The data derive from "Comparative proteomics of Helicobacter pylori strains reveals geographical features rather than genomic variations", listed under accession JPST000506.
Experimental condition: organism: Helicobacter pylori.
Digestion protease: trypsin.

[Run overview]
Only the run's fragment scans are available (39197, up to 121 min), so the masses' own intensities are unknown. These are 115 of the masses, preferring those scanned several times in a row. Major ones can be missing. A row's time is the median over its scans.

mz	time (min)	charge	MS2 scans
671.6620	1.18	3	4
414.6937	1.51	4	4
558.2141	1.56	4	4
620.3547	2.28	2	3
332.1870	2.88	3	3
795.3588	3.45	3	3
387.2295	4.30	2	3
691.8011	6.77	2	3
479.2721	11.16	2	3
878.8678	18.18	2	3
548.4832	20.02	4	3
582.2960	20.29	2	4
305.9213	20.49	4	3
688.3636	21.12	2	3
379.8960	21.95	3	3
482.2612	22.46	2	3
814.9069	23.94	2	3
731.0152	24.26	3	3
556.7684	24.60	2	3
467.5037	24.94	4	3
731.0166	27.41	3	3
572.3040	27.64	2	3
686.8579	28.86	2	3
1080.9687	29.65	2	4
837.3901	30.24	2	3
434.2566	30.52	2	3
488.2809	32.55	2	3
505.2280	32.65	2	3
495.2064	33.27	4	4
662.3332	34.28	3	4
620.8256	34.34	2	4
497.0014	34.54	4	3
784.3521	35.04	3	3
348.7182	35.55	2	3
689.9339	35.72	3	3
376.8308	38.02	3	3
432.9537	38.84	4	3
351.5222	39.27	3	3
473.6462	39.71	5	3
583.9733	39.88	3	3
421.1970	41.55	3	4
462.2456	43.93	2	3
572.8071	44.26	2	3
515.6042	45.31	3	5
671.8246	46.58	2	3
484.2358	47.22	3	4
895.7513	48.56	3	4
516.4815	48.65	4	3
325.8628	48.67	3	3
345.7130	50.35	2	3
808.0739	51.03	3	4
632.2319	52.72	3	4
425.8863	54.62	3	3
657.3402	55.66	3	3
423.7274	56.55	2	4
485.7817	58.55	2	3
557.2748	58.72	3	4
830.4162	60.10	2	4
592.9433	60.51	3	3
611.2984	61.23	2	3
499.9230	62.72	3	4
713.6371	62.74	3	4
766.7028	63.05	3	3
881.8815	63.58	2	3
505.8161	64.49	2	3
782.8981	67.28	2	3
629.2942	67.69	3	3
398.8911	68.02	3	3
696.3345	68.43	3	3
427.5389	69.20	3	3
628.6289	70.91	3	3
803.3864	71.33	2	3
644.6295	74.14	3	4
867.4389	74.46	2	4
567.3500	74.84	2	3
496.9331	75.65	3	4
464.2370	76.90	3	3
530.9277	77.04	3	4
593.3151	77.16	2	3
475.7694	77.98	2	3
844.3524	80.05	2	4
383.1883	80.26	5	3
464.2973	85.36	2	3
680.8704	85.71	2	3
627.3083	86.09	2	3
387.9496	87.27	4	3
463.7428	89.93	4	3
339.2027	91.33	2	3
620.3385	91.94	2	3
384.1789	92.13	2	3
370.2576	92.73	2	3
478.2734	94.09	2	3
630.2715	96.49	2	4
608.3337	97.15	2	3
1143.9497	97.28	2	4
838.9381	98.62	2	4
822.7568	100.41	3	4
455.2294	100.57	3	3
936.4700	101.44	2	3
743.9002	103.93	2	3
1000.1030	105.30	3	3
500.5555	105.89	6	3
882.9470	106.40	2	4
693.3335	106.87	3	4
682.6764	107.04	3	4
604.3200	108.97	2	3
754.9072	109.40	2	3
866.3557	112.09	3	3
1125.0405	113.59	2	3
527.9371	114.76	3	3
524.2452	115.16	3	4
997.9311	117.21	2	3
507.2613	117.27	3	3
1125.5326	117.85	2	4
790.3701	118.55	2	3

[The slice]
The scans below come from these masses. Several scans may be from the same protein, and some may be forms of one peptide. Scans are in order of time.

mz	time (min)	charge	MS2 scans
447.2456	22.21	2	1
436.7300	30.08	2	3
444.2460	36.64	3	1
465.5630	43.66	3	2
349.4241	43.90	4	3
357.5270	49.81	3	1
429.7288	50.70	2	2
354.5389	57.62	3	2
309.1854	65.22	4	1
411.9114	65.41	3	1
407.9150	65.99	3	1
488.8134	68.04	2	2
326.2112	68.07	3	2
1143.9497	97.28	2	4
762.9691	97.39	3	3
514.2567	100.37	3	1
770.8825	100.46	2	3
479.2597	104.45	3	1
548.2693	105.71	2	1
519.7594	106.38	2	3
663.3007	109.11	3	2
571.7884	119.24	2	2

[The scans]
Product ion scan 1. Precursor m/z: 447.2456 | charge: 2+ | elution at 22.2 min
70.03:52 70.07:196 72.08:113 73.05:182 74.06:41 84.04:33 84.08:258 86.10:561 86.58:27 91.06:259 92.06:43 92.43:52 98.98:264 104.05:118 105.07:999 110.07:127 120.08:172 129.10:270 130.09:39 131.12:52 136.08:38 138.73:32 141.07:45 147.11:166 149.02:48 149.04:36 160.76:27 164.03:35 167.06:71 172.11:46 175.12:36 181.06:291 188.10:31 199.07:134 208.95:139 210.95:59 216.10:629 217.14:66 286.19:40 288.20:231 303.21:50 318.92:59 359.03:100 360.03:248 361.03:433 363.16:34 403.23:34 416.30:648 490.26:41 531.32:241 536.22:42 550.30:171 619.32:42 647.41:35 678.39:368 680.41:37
First choice: SQFDLRK - moderate
Matched peaks:
* 84.04 = imm(Q-NH3)
* 84.08 = imm(K-NH3)
* 86.10 = imm(L/I)
* 120.08 = imm(F)
* 129.10 = y_1-H2O
* 130.09 = y_1-NH3
* 147.11 = y_1
* 188.10 = a_2
* 199.07 = b_2-NH3
* 216.10 = b_2
* 286.19 = y_2-NH3
* 303.21 = y_2
* 363.16 = b_3
* 416.30 = y_3
* 531.32 = y_4
* 678.39 = y_5

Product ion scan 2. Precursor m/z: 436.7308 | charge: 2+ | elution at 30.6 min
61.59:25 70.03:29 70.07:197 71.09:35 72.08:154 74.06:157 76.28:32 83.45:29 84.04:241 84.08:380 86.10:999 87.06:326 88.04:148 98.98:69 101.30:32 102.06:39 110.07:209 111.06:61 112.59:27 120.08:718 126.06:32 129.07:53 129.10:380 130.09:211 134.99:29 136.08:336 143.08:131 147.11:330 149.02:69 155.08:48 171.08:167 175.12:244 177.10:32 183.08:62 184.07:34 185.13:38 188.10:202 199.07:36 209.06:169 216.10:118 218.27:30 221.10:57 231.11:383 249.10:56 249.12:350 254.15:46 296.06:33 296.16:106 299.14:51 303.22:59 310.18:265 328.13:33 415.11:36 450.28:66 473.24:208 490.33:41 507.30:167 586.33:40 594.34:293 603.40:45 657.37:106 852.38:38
First choice: NTAIYYK - very high
Matched peaks:
* 74.06 = imm(T)
* 84.08 = imm(K-NH3)
* 86.10 = imm(L/I)
* 87.06 = a_1
* 129.10 = y_1-H2O
* 130.09 = y_1-NH3
* 136.08 = imm(Y)
* 147.11 = y_1
* 188.10 = a_2
* 199.07 = b_2-NH3
* 216.10 = b_2
* 310.18 = y_2
* 473.24 = y_3
* 586.33 = y_4
* 657.37 = y_5

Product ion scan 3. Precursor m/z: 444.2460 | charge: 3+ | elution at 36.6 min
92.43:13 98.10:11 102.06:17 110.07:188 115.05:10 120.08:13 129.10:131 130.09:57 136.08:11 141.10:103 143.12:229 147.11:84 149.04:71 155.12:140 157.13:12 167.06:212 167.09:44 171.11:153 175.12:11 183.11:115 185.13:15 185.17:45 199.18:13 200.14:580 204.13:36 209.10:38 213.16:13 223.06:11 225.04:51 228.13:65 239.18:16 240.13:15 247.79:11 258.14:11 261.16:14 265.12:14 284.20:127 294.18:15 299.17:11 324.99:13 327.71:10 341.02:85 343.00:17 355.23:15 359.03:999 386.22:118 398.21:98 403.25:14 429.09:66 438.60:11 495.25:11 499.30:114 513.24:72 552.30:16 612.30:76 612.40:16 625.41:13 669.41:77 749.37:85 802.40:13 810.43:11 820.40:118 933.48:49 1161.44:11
First choice: NIAVIAHVDH[Carbamidomethyl]GK - moderate
Matched peaks:
* 110.07 = imm(H)
* 129.10 = y_1-H2O
* 130.09 = y_1-NH3
* 147.11 = y_1
* 200.14 = a_2
* 204.13 = y_2
* 228.13 = b_2
* 284.20 = internal IAV
* 299.17 = b_3
* 355.23 = internal AVIA
* 398.21 = y_3
* 513.24 = y_4
* 552.30 = y_10++
* 612.30 = y_5
* 749.37 = y_6
* 802.40 = y_7-H2O
* 820.40 = y_7
* 933.48 = y_8

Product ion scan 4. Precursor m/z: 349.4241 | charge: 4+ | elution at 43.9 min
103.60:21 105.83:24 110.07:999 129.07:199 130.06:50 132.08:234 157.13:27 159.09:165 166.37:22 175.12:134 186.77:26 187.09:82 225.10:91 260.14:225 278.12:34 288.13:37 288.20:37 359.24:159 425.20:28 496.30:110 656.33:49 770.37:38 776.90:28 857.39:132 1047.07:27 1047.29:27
First choice: ITWHSNC[Carbamidomethyl]HALR - very high
Matched peaks:
* 110.07 = imm(H)
* 159.09 = imm(W)
* 175.12 = y_1
* 225.10 = internal HS
* 260.14 = internal TW-CO
* 288.13 = internal TW
* 288.20 = y_2
* 359.24 = y_3
* 496.30 = y_4
* 656.33 = y_5
* 770.37 = y_6
* 857.39 = y_7

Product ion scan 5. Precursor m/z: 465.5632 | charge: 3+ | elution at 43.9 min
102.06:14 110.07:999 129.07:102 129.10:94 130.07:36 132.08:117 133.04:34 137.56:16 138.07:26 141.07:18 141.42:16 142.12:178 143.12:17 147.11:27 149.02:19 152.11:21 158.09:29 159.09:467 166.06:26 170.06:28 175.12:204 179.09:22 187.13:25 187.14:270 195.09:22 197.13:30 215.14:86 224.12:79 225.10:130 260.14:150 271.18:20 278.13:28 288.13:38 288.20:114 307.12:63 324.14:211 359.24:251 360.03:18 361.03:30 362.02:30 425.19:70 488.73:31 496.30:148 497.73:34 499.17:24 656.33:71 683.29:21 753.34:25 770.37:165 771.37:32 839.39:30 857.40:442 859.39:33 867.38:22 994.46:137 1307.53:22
The same neutral mass as scan 4, at another charge and at about the same time. Recurring here: scan 4's y_1, y_2, y_3, y_4, y_5, y_6 and y_7.
First choice: ITWHSNC[Carbamidomethyl]HALR - very high
Matched peaks:
* 110.07 = imm(H)
* 133.04 = imm(C(cam))
* 158.09 = y_1-NH3
* 159.09 = imm(W)
* 175.12 = y_1
* 187.14 = a_2
* 197.13 = b_2-H2O
* 215.14 = b_2
* 225.10 = internal HS
* 260.14 = internal TW-CO
* 271.18 = y_2-NH3
* 288.13 = internal TW
* 288.20 = y_2
* 324.14 = internal WH
* 359.24 = y_3
* 425.19 = internal TWH
* 488.73 = y_8-H2O++
* 496.30 = y_4
* 497.73 = y_8++
* 499.17 = internal HSNC[Carbamidomethyl]
* 656.33 = y_5
* 753.34 = y_6-NH3
* 770.37 = y_6
* 839.39 = y_7-H2O
* 857.40 = y_7
* 994.46 = y_8

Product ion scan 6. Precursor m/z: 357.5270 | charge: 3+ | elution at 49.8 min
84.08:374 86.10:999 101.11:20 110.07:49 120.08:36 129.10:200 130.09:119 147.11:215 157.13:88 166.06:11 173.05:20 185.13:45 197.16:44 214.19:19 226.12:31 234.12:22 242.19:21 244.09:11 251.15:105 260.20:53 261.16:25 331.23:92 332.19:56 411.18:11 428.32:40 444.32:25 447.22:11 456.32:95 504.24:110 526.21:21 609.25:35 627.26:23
First choice: LHC[Carbamidomethyl]DTLALK - very high
Matched peaks:
* 84.08 = imm(K-NH3)
* 86.10 = imm(L/I)
* 101.11 = imm(K)
* 110.07 = imm(H)
* 129.10 = y_1-H2O
* 130.09 = y_1-NH3
* 147.11 = y_1
* 157.13 = internal LA-CO
* 185.13 = internal LA
* 242.19 = y_2-H2O
* 251.15 = b_2
* 260.20 = y_2
* 331.23 = y_3
* 411.18 = b_3
* 444.32 = y_4
* 526.21 = b_4
* 627.26 = b_5

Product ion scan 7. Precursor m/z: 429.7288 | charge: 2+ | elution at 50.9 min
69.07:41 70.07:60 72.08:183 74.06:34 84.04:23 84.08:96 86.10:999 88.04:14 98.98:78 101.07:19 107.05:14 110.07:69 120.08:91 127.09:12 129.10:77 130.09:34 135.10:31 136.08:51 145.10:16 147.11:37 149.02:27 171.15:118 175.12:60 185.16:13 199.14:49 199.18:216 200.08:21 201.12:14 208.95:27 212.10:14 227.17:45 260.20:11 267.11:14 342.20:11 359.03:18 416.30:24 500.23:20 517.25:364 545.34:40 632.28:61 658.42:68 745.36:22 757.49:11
First choice: ILDPNMR - high
Matched peaks:
* 70.07 = imm(P)
* 86.10 = imm(L/I)
* 88.04 = imm(D)
* 175.12 = y_1
* 199.18 = a_2
* 212.10 = internal PN
* 227.17 = b_2
* 342.20 = b_3
* 500.23 = y_4-NH3
* 517.25 = y_4
* 632.28 = y_5
* 745.36 = y_6

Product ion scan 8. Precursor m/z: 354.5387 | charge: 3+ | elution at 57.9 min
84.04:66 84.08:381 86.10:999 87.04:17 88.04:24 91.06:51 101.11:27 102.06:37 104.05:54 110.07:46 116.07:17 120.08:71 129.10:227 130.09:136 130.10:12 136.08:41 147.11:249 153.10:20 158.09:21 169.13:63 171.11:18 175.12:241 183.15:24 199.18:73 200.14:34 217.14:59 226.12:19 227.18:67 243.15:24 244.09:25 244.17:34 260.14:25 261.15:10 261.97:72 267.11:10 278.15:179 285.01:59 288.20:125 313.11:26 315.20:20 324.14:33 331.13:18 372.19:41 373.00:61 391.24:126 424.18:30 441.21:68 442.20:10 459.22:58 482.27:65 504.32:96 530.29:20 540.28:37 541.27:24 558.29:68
First choice: KNESVLLMK - very high
Matched peaks:
* 84.04 = imm(E-H2O)
* 84.08 = imm(K-NH3)
* 86.10 = imm(L/I)
* 101.11 = a_1
* 102.06 = imm(E)
* 104.05 = imm(M)
* 129.10 = y_1-H2O
* 130.09 = y_1-NH3
* 147.11 = y_1
* 199.18 = internal LL-CO
* 226.12 = b_2-NH3
* 227.18 = internal LL
* 243.15 = b_2
* 244.09 = internal NE
* 260.14 = y_2-H2O
* 278.15 = y_2
* 313.11 = internal NES-H2O
* 331.13 = internal NES
* 372.19 = b_3
* 391.24 = y_3
* 441.21 = b_4-H2O
* 459.22 = b_4
* 504.32 = y_4
* 530.29 = a_5
* 540.28 = b_5-H2O
* 558.29 = b_5

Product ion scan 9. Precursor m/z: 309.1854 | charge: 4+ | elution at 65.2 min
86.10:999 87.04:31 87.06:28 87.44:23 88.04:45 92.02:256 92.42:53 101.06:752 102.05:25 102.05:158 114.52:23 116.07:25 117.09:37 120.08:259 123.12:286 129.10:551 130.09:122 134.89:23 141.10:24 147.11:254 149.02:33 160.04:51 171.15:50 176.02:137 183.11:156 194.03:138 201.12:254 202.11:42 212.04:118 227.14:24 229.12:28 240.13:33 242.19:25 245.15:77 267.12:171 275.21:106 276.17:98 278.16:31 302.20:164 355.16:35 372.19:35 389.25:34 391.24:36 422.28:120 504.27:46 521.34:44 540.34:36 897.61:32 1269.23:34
First choice: KENLEVVFKK - very high
Matched peaks:
* 86.10 = imm(L/I)
* 87.06 = imm(N)
* 102.05 = imm(E)
* 120.08 = imm(F)
* 129.10 = y_1-H2O
* 130.09 = y_1-NH3
* 147.11 = y_1
* 240.13 = b_2-H2O
* 275.21 = y_2
* 302.20 = y_5-NH3++
* 355.16 = b_3-NH3
* 372.19 = b_3
* 422.28 = y_3
* 521.34 = y_4

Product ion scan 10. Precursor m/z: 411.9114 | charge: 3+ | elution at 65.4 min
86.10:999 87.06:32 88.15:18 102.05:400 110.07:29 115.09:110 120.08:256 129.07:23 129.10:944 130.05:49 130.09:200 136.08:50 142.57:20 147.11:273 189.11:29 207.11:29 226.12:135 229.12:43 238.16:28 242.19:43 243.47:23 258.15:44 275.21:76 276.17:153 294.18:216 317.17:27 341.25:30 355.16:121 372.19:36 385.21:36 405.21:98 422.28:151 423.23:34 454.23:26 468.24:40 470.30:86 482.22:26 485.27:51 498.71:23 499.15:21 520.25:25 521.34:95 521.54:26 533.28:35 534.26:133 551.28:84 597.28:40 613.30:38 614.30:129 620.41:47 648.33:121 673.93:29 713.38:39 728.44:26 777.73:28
Same neutral mass as scan 9, at another charge and at about the same time. Recurring here: that scan's b_3, y_1, y_2, y_3 and y_4.
First choice: KENLEVVFKK - very high
Matched peaks:
* 86.10 = imm(L/I)
* 87.06 = imm(N)
* 102.05 = imm(E)
* 120.08 = imm(F)
* 129.10 = y_1-H2O
* 130.09 = y_1-NH3
* 147.11 = y_1
* 229.12 = internal EV
* 258.15 = b_2
* 275.21 = y_2
* 276.17 = internal FK
* 355.16 = b_3-NH3
* 372.19 = b_3
* 422.28 = y_3
* 468.24 = b_4-NH3
* 485.27 = b_4
* 521.34 = y_4
* 597.28 = b_5-NH3
* 614.30 = b_5
* 620.41 = y_5
* 713.38 = b_6

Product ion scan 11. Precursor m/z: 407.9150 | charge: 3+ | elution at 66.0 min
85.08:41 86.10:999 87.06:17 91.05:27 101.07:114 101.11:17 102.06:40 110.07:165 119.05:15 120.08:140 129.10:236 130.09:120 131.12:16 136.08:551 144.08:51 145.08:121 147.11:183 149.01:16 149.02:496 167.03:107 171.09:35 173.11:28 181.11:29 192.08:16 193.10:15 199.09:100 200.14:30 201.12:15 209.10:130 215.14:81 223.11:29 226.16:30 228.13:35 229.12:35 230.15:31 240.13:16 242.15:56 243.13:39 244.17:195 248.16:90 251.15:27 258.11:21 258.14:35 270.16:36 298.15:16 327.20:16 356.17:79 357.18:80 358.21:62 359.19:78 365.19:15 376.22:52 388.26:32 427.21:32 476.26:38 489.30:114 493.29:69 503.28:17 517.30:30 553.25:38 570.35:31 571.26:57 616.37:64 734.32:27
First choice: KNIHIIDLQK - very high
Matched peaks:
* 86.10 = imm(L/I)
* 87.06 = imm(N)
* 101.07 = imm(Q)
* 101.11 = a_1
* 110.07 = imm(H)
* 129.10 = y_1-H2O
* 130.09 = y_1-NH3
* 147.11 = y_1
* 258.14 = y_2-NH3
* 357.18 = internal DLQ
* 365.19 = internal NIH
* 388.26 = y_3
* 476.26 = b_4-NH3
* 493.29 = b_4
* 503.28 = y_4
* 616.37 = y_5

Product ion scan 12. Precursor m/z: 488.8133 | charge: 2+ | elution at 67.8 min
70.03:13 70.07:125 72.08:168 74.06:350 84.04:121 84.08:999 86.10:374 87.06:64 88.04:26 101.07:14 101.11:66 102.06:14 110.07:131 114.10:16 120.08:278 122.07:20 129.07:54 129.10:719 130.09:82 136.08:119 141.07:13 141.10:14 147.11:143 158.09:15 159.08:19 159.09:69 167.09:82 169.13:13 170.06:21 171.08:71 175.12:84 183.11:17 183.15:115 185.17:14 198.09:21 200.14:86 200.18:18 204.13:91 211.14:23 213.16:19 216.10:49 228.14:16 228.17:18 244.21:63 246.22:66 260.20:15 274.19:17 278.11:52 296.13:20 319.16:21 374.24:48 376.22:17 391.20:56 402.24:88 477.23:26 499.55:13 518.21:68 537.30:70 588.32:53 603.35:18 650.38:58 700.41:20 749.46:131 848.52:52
First choice: KVVLYNIK - very high
Matched peaks:
* 72.08 = imm(V)
* 84.08 = imm(K-NH3)
* 86.10 = imm(L/I)
* 87.06 = imm(N)
* 101.11 = a_1
* 129.10 = y_1-H2O
* 130.09 = y_1-NH3
* 136.08 = imm(Y)
* 147.11 = y_1
* 200.18 = a_2
* 211.14 = b_2-NH3
* 228.17 = b_2
* 260.20 = y_2
* 374.24 = y_3
* 376.22 = internal VLY
* 391.20 = internal LYN
* 537.30 = y_4
* 650.38 = y_5
* 700.41 = b_6-NH3
* 749.46 = y_6
* 848.52 = y_7

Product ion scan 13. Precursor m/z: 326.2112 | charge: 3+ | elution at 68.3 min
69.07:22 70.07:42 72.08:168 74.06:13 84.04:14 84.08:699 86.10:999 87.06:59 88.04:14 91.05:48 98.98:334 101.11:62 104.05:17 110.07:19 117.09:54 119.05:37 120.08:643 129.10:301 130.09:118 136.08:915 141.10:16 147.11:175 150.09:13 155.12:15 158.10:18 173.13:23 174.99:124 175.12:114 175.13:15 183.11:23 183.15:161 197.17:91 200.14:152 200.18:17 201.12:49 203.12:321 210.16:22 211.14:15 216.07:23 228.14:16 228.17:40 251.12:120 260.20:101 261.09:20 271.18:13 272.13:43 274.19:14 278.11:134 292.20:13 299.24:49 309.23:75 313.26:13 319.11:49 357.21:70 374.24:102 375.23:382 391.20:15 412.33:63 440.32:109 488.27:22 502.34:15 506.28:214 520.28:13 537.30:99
Same neutral mass as scan 12, at another charge. The peaks in common include scan 12's b_2, y_1, y_2, y_3 and y_4.
First choice: KVVLYNIK - very high
Matched peaks:
* 72.08 = imm(V)
* 74.06 = y_1++
* 84.08 = imm(K-NH3)
* 86.10 = imm(L/I)
* 87.06 = imm(N)
* 101.11 = a_1
* 129.10 = y_1-H2O
* 130.09 = y_1-NH3
* 136.08 = imm(Y)
* 147.11 = y_1
* 155.12 = b_3-H2O++
* 200.14 = internal NI-CO
* 200.18 = a_2
* 210.16 = b_2-H2O
* 211.14 = b_2-NH3
* 228.14 = internal NI
* 228.17 = b_2
* 260.20 = y_2
* 278.11 = internal YN
* 299.24 = a_3
* 309.23 = b_3-H2O
* 357.21 = y_3-NH3
* 374.24 = y_3
* 375.23 = y_6++
* 391.20 = internal LYN
* 412.33 = a_4
* 440.32 = b_4
* 520.28 = y_4-NH3
* 537.30 = y_4

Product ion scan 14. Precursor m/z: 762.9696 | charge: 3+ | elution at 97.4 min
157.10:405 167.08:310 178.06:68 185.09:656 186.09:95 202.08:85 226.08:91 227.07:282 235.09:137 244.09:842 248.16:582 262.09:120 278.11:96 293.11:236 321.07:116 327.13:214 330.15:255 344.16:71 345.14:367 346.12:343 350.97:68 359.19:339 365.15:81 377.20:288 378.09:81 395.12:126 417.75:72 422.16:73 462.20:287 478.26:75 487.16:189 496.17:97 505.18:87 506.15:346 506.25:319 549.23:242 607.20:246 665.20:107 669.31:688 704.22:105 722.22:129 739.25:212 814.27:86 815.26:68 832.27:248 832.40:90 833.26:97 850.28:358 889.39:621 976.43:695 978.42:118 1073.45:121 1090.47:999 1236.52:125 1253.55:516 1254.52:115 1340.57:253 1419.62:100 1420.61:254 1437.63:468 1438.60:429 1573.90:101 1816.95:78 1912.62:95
First choice: DQTC[Carbamidomethyl]C[Carbamidomethyl]GQPSYNSGYYEETK - very high
Matched peaks:
* 157.10 = internal PS-CO
* 167.08 = internal PS-H2O
* 185.09 = internal PS
* 186.09 = internal GQ
* 202.08 = internal NS
* 226.08 = b_2-H2O
* 227.07 = b_2-NH3
* 244.09 = b_2
* 248.16 = y_2
* 262.09 = internal TC[Carbamidomethyl]
* 278.11 = internal YN
* 293.11 = internal YE
* 321.07 = internal C[Carbamidomethyl]C[Carbamidomethyl]
* 327.13 = b_3-H2O
* 345.14 = b_3
* 346.12 = internal C[Carbamidomethyl]GQ
* 359.19 = y_3-H2O
* 365.15 = internal SYN
* 377.20 = y_3
* 378.09 = internal C[Carbamidomethyl]C[Carbamidomethyl]G
* 462.20 = internal PSYN
* 487.16 = b_4-H2O
* 505.18 = b_4
* 506.15 = internal C[Carbamidomethyl]C[Carbamidomethyl]GQ
* 506.25 = y_4
* 549.23 = internal PSYNS
* 665.20 = b_5
* 669.31 = y_5
* 704.22 = b_6-H2O
* 722.22 = b_6
* 832.27 = b_7-H2O
* 833.26 = b_7-NH3
* 850.28 = b_7
* 889.39 = y_7
* 976.43 = y_8
* 1073.45 = y_9-NH3
* 1090.47 = y_9
* 1236.52 = y_10-NH3
* 1253.55 = y_10
* 1340.57 = y_11
* 1419.62 = y_12-H2O
* 1420.61 = y_12-NH3
* 1437.63 = y_12

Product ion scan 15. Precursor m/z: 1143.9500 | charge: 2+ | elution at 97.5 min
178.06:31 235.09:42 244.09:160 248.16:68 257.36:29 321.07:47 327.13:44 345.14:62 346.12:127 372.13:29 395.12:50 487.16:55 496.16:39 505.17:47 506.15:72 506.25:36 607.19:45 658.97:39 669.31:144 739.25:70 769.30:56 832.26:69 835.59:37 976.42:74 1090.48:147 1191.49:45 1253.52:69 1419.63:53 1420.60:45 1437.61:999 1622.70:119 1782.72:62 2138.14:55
The same neutral mass as scan 14, in a different charge state and at about the same time. Recurring here: scan 14's b_4, y_2, y_4, y_5, y_8, y_9, y_10 and y_12.
First choice: DQTC[Carbamidomethyl]C[Carbamidomethyl]GQPSYNSGYYEETK - very high
Matched peaks:
* 244.09 = b_2
* 248.16 = y_2
* 321.07 = internal C[Carbamidomethyl]C[Carbamidomethyl]
* 327.13 = b_3-H2O
* 345.14 = b_3
* 346.12 = internal C[Carbamidomethyl]GQ
* 487.16 = b_4-H2O
* 505.17 = b_4
* 506.15 = internal C[Carbamidomethyl]C[Carbamidomethyl]GQ
* 506.25 = y_4
* 669.31 = y_5
* 832.26 = b_7-H2O
* 976.42 = y_8
* 1090.48 = y_9
* 1253.52 = y_10
* 1419.63 = y_12-H2O
* 1420.60 = y_12-NH3
* 1437.61 = y_12
* 1622.70 = y_14
* 1782.72 = y_15

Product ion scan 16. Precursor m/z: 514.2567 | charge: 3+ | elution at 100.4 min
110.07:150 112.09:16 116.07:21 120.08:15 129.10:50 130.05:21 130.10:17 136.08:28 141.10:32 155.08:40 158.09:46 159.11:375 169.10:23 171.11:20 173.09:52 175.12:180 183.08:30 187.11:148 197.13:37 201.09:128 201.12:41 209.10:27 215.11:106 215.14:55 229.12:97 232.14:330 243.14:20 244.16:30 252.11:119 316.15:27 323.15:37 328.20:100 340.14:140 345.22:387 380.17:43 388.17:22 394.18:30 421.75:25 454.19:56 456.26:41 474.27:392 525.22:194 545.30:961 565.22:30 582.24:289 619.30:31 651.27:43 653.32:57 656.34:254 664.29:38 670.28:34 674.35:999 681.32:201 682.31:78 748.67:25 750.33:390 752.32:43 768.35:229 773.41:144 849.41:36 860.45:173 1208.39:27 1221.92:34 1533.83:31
First choice: MAHNAGVSVEAELGR - very high
Matched peaks:
* 110.07 = imm(H)
* 112.09 = imm(R-NH3)
* 158.09 = y_1-NH3
* 159.11 = internal VS-CO
* 169.10 = internal VS-H2O
* 171.11 = internal LG
* 173.09 = internal EA-CO
* 175.12 = y_1
* 183.08 = internal EA-H2O
* 187.11 = internal VS
* 201.09 = internal EA
* 201.12 = internal VE-CO
* 209.10 = internal AH
* 215.11 = y_2-NH3
* 215.14 = internal EL-CO
* 229.12 = internal VE
* 232.14 = y_2
* 243.14 = internal EL
* 252.11 = internal HN
* 316.15 = internal SVE
* 323.15 = internal AHN
* 328.20 = y_3-NH3
* 340.14 = b_3
* 345.22 = y_3
* 380.17 = internal HNAG
* 394.18 = internal AHNA
* 454.19 = b_4
* 456.26 = y_4-H2O
* 474.27 = y_4
* 525.22 = b_5
* 545.30 = y_5
* 565.22 = b_6-NH3
* 582.24 = b_6
* 653.32 = a_7
* 656.34 = y_6-H2O
* 664.29 = b_7-NH3
* 674.35 = y_6
* 681.32 = b_7
* 750.33 = b_8-H2O
* 768.35 = b_8
* 773.41 = y_7
* 849.41 = b_9-H2O
* 860.45 = y_8

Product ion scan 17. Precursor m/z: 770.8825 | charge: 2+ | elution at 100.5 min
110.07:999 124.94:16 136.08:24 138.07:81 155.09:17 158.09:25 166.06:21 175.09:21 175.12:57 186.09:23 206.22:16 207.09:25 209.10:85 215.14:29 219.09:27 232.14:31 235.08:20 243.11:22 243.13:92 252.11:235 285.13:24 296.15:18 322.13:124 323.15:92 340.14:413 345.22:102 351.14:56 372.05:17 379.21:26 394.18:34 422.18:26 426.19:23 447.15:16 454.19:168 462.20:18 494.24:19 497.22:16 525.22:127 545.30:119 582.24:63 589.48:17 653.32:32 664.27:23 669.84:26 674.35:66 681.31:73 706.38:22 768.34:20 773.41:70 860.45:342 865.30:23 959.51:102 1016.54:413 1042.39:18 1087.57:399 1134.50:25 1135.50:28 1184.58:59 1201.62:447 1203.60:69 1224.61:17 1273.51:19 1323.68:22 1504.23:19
Same neutral mass as scan 16, at another charge and at about the same time. The peaks in common include scan 16's b_8, y_1, y_2, y_3, y_5, y_6, y_7 and y_8.
First choice: MAHNAGVSVEAELGR - very high
Matched peaks:
* 110.07 = imm(H)
* 158.09 = y_1-NH3
* 175.09 = a_2
* 175.12 = y_1
* 186.09 = internal NA
* 209.10 = internal AH
* 215.14 = internal EL-CO
* 232.14 = y_2
* 243.11 = internal NAG
* 243.13 = internal EL
* 252.11 = internal HN
* 322.13 = b_3-H2O
* 323.15 = internal AHN
* 340.14 = b_3
* 345.22 = y_3
* 394.18 = internal AHNA
* 426.19 = a_4
* 454.19 = b_4
* 497.22 = a_5
* 525.22 = b_5
* 545.30 = y_5
* 582.24 = b_6
* 653.32 = a_7
* 669.84 = y_13++
* 674.35 = y_6
* 681.31 = b_7
* 768.34 = b_8
* 773.41 = y_7
* 860.45 = y_8
* 959.51 = y_9
* 1016.54 = y_10
* 1087.57 = y_11
* 1184.58 = y_12-NH3
* 1201.62 = y_12

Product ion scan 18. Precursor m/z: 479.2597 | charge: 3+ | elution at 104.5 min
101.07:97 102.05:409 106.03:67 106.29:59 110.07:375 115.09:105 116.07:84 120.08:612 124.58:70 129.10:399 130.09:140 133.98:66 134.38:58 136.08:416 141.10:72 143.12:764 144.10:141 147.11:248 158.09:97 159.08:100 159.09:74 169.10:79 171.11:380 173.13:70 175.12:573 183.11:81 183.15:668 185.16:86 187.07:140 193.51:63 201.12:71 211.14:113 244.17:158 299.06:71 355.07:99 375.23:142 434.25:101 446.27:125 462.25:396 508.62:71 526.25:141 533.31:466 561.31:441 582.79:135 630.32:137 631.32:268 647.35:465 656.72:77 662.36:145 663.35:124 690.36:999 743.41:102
First choice: RASFVEVNSASLR - very high
Matched peaks:
* 102.05 = imm(E)
* 120.08 = imm(F)
* 158.09 = b_3++
* 159.08 = internal AS
* 173.13 = internal SL-CO
* 175.12 = y_1
* 183.11 = internal SL-H2O
* 201.12 = internal SL
* 375.23 = y_3
* 434.25 = a_4
* 446.27 = y_4
* 462.25 = b_4
* 533.31 = y_5
* 561.31 = b_5
* 630.32 = y_6-NH3
* 647.35 = y_6
* 662.36 = a_6
* 690.36 = b_6

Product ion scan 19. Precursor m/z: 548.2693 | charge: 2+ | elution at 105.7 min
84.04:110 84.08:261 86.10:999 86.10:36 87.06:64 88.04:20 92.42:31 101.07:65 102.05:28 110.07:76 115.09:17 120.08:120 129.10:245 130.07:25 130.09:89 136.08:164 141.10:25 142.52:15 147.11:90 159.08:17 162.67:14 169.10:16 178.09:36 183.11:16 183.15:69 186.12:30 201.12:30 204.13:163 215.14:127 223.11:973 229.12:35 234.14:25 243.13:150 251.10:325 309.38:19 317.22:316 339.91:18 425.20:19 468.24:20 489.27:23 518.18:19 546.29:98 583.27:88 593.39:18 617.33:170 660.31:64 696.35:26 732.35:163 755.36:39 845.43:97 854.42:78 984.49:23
First choice: SYLDAGGD[Carbamidomethyl]LK - very low; alternatively SYLDAGGDLK[Carbamidomethyl] - very low
Matched peaks (first sequence):
* 84.08 = imm(K-NH3)
* 86.10 = imm(L/I)
* 88.04 = imm(D)
* 129.10 = y_1-H2O
* 130.09 = y_1-NH3
* 136.08 = imm(Y)
* 147.11 = y_1
* 201.12 = internal LD-CO
* 223.11 = a_2
* 229.12 = internal LD
* 251.10 = b_2
* 489.27 = y_4
* 546.29 = y_5
* 617.33 = y_6
* 732.35 = y_7
* 845.43 = y_8

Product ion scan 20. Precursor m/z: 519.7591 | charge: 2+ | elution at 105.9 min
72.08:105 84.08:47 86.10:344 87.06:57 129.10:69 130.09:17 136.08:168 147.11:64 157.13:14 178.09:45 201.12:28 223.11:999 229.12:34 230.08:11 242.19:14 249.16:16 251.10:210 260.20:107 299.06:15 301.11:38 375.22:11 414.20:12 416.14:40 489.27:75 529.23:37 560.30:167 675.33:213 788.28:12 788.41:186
First choice: SYLDAGGDLK - very high
Matched peaks:
* 84.08 = imm(K-NH3)
* 86.10 = imm(L/I)
* 129.10 = y_1-H2O
* 130.09 = y_1-NH3
* 136.08 = imm(Y)
* 147.11 = y_1
* 201.12 = internal LD-CO
* 223.11 = a_2
* 229.12 = internal LD
* 230.08 = internal GGD
* 242.19 = y_2-H2O
* 251.10 = b_2
* 260.20 = y_2
* 301.11 = internal DAGG
* 375.22 = y_3
* 489.27 = y_5
* 560.30 = y_6
* 675.33 = y_7
* 788.41 = y_8

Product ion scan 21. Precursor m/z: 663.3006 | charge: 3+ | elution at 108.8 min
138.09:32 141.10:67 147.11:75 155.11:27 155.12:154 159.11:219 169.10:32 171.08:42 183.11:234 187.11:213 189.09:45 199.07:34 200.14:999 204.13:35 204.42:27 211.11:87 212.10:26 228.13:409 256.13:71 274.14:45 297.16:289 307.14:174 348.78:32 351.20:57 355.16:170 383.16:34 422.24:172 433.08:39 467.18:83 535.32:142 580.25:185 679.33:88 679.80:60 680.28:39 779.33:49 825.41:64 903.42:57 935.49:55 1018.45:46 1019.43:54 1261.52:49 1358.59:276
First choice: NLSVSEPNEDSHVLC[Carbamidomethyl]C[Carbamidomethyl]K - very high
Matched peaks:
* 147.11 = y_1
* 159.11 = internal SV-CO
* 169.10 = internal SV-H2O
* 187.11 = internal SV
* 200.14 = a_2
* 211.11 = b_2-NH3
* 212.10 = internal PN
* 228.13 = b_2
* 256.13 = internal SVS-H2O
* 274.14 = internal SVS
* 297.16 = b_3-H2O
* 307.14 = y_2
* 467.18 = y_3
* 580.25 = y_4
* 679.33 = y_5
* 679.80 = y_11++
* 779.33 = y_13-NH3++
* 903.42 = y_7
* 1018.45 = y_8
* 1261.52 = y_10
* 1358.59 = y_11

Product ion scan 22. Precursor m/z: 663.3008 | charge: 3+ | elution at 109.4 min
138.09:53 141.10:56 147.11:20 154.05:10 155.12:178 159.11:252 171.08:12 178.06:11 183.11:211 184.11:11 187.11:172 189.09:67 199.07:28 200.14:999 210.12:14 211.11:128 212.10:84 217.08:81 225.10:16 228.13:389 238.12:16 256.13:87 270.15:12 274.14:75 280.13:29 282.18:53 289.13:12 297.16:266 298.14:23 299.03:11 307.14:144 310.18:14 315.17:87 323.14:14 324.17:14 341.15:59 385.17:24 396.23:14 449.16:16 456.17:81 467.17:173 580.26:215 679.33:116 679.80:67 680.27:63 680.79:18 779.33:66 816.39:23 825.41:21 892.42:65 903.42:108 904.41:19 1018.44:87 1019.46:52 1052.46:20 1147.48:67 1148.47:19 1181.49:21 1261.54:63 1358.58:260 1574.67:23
Same precursor as scan 21. The peaks in common include that scan's y_3, y_4, y_5, y_7, y_8, y_10, y_11 and y_11++.
First choice: NLSVSEPNEDSHVLC[Carbamidomethyl]C[Carbamidomethyl]K - very high
Matched peaks:
* 147.11 = y_1
* 159.11 = internal SV-CO
* 187.11 = internal SV
* 189.09 = internal SE-CO
* 199.07 = internal SE-H2O
* 200.14 = a_2
* 210.12 = b_2-H2O
* 211.11 = b_2-NH3
* 212.10 = internal PN
* 217.08 = internal SE
* 225.10 = internal SH
* 228.13 = b_2
* 256.13 = internal SVS-H2O
* 274.14 = internal SVS
* 289.13 = y_2-H2O
* 297.16 = b_3-H2O
* 298.14 = b_3-NH3
* 307.14 = y_2
* 315.17 = b_3
* 323.14 = internal EPN-H2O
* 324.17 = internal SHV
* 341.15 = internal EPN
* 396.23 = b_4-H2O
* 449.16 = y_3-H2O
* 456.17 = internal PNED
* 467.17 = y_3
* 580.26 = y_4
* 679.33 = y_5
* 679.80 = y_11++
* 779.33 = y_13-NH3++
* 816.39 = y_6
* 903.42 = y_7
* 1018.44 = y_8
* 1147.48 = y_9
* 1261.54 = y_10
* 1358.58 = y_11
* 1574.67 = y_13

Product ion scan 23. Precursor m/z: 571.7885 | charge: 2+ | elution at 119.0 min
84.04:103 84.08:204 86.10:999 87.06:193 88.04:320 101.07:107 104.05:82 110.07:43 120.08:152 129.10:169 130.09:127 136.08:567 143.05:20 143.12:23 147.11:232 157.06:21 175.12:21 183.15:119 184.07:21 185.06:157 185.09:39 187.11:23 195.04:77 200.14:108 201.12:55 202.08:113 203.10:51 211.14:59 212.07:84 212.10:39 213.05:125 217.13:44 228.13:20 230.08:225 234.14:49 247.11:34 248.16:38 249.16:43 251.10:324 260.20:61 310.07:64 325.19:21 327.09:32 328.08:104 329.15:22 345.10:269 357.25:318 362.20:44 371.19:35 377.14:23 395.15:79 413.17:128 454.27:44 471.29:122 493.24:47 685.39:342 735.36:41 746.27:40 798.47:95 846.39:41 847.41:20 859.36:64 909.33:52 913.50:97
First choice: DNDLDVNPIK - very high
Matched peaks:
* 84.08 = imm(K-NH3)
* 86.10 = imm(L/I)
* 87.06 = imm(N)
* 88.04 = a_1
* 129.10 = y_1-H2O
* 130.09 = y_1-NH3
* 147.11 = y_1
* 183.15 = internal PI-CO
* 202.08 = a_2
* 211.14 = internal PI
* 212.07 = b_2-H2O
* 212.10 = internal NP
* 213.05 = b_2-NH3
* 230.08 = b_2
* 260.20 = y_2
* 325.19 = internal NPI
* 327.09 = b_3-H2O
* 328.08 = b_3-NH3
* 329.15 = internal DVN
* 345.10 = b_3
* 357.25 = y_3
* 454.27 = y_4-NH3
* 471.29 = y_4
* 685.39 = y_6
* 798.47 = y_7
* 913.50 = y_8

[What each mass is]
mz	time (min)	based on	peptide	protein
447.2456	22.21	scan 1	SQFDLRK (uncertain)	fba, if the peptide is right
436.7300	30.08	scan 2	NTAIYYK	bipA
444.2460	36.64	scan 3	NIAVIAHVDH[Carbamidomethyl]GK (uncertain)	bipA, if the peptide is right
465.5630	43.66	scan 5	ITWHSNC[Carbamidomethyl]HALR	(Fe-S)-binding protein (A0AB37V004)
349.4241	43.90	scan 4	ITWHSNC[Carbamidomethyl]HALR	(Fe-S)-binding protein (A0AB37V004)
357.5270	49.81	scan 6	LHC[Carbamidomethyl]DTLALK	Gfo/Idh/MocA family oxidoreductase (A0AAW9KD44)
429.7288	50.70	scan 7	ILDPNMR	bipA
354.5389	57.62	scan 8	KNESVLLMK	bipA
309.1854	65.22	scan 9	KENLEVVFKK	(Fe-S)-binding protein (A0AB37V004)
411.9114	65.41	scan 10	KENLEVVFKK	(Fe-S)-binding protein (A0AB37V004)
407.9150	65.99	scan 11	KNIHIIDLQK	rpsB
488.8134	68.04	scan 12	KVVLYNIK	(Fe-S)-binding protein (A0AB37V004)
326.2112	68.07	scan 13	KVVLYNIK	(Fe-S)-binding protein (A0AB37V004)
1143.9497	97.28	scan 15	DQTC[Carbamidomethyl]C[Carbamidomethyl]GQPSYNSGYYEETK	(Fe-S)-binding protein (A0AB37V004)
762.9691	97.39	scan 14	DQTC[Carbamidomethyl]C[Carbamidomethyl]GQPSYNSGYYEETK	(Fe-S)-binding protein (A0AB37V004)
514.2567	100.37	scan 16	MAHNAGVSVEAELGR	fba
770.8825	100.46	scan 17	MAHNAGVSVEAELGR	fba
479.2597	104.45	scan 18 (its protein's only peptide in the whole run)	RASFVEVNSASLR	alr (rests on one peptide)
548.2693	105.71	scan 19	SYLDAGGD[Carbamidomethyl]LK (only a guess)	fba, if the peptide is right
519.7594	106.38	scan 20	SYLDAGGDLK	fba
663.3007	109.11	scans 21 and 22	NLSVSEPNEDSHVLC[Carbamidomethyl]C[Carbamidomethyl]K	Gfo/Idh/MocA family oxidoreductase (A0AAW9KD44)
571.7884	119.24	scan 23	DNDLDVNPIK	bipA

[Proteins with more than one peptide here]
- Scans 2, 7, 8 and 23: 4 peptides of Large ribosomal subunit assembly factor BipA (bipA, O25225). These scans cover residues 59-65, 232-240, 527-536 and 588-594 of its 599 residues. Scan 3 may belong here too.
- Scans 4, 5, 9, 10, 12, 13, 14 and 15: 4 peptides of (Fe-S)-binding protein (EC547_03730, A0AB37V004). These scans cover residues 28-64 and 132-142 of its 242 residues.
- Scans 6, 21 and 22: 2 peptides of Gfo/Idh/MocA family oxidoreductase (RGC63_03845, A0AAW9KD44). These scans cover residues 131-139 and 294-310 of its 315 residues.
- Scans 16, 17 and 20: 2 peptides of Fructose-bisphosphate aldolase (fba, P56109). These scans cover residues 123-137 and 222-231 of its 307 residues. Scans 1 and 19 may belong here too.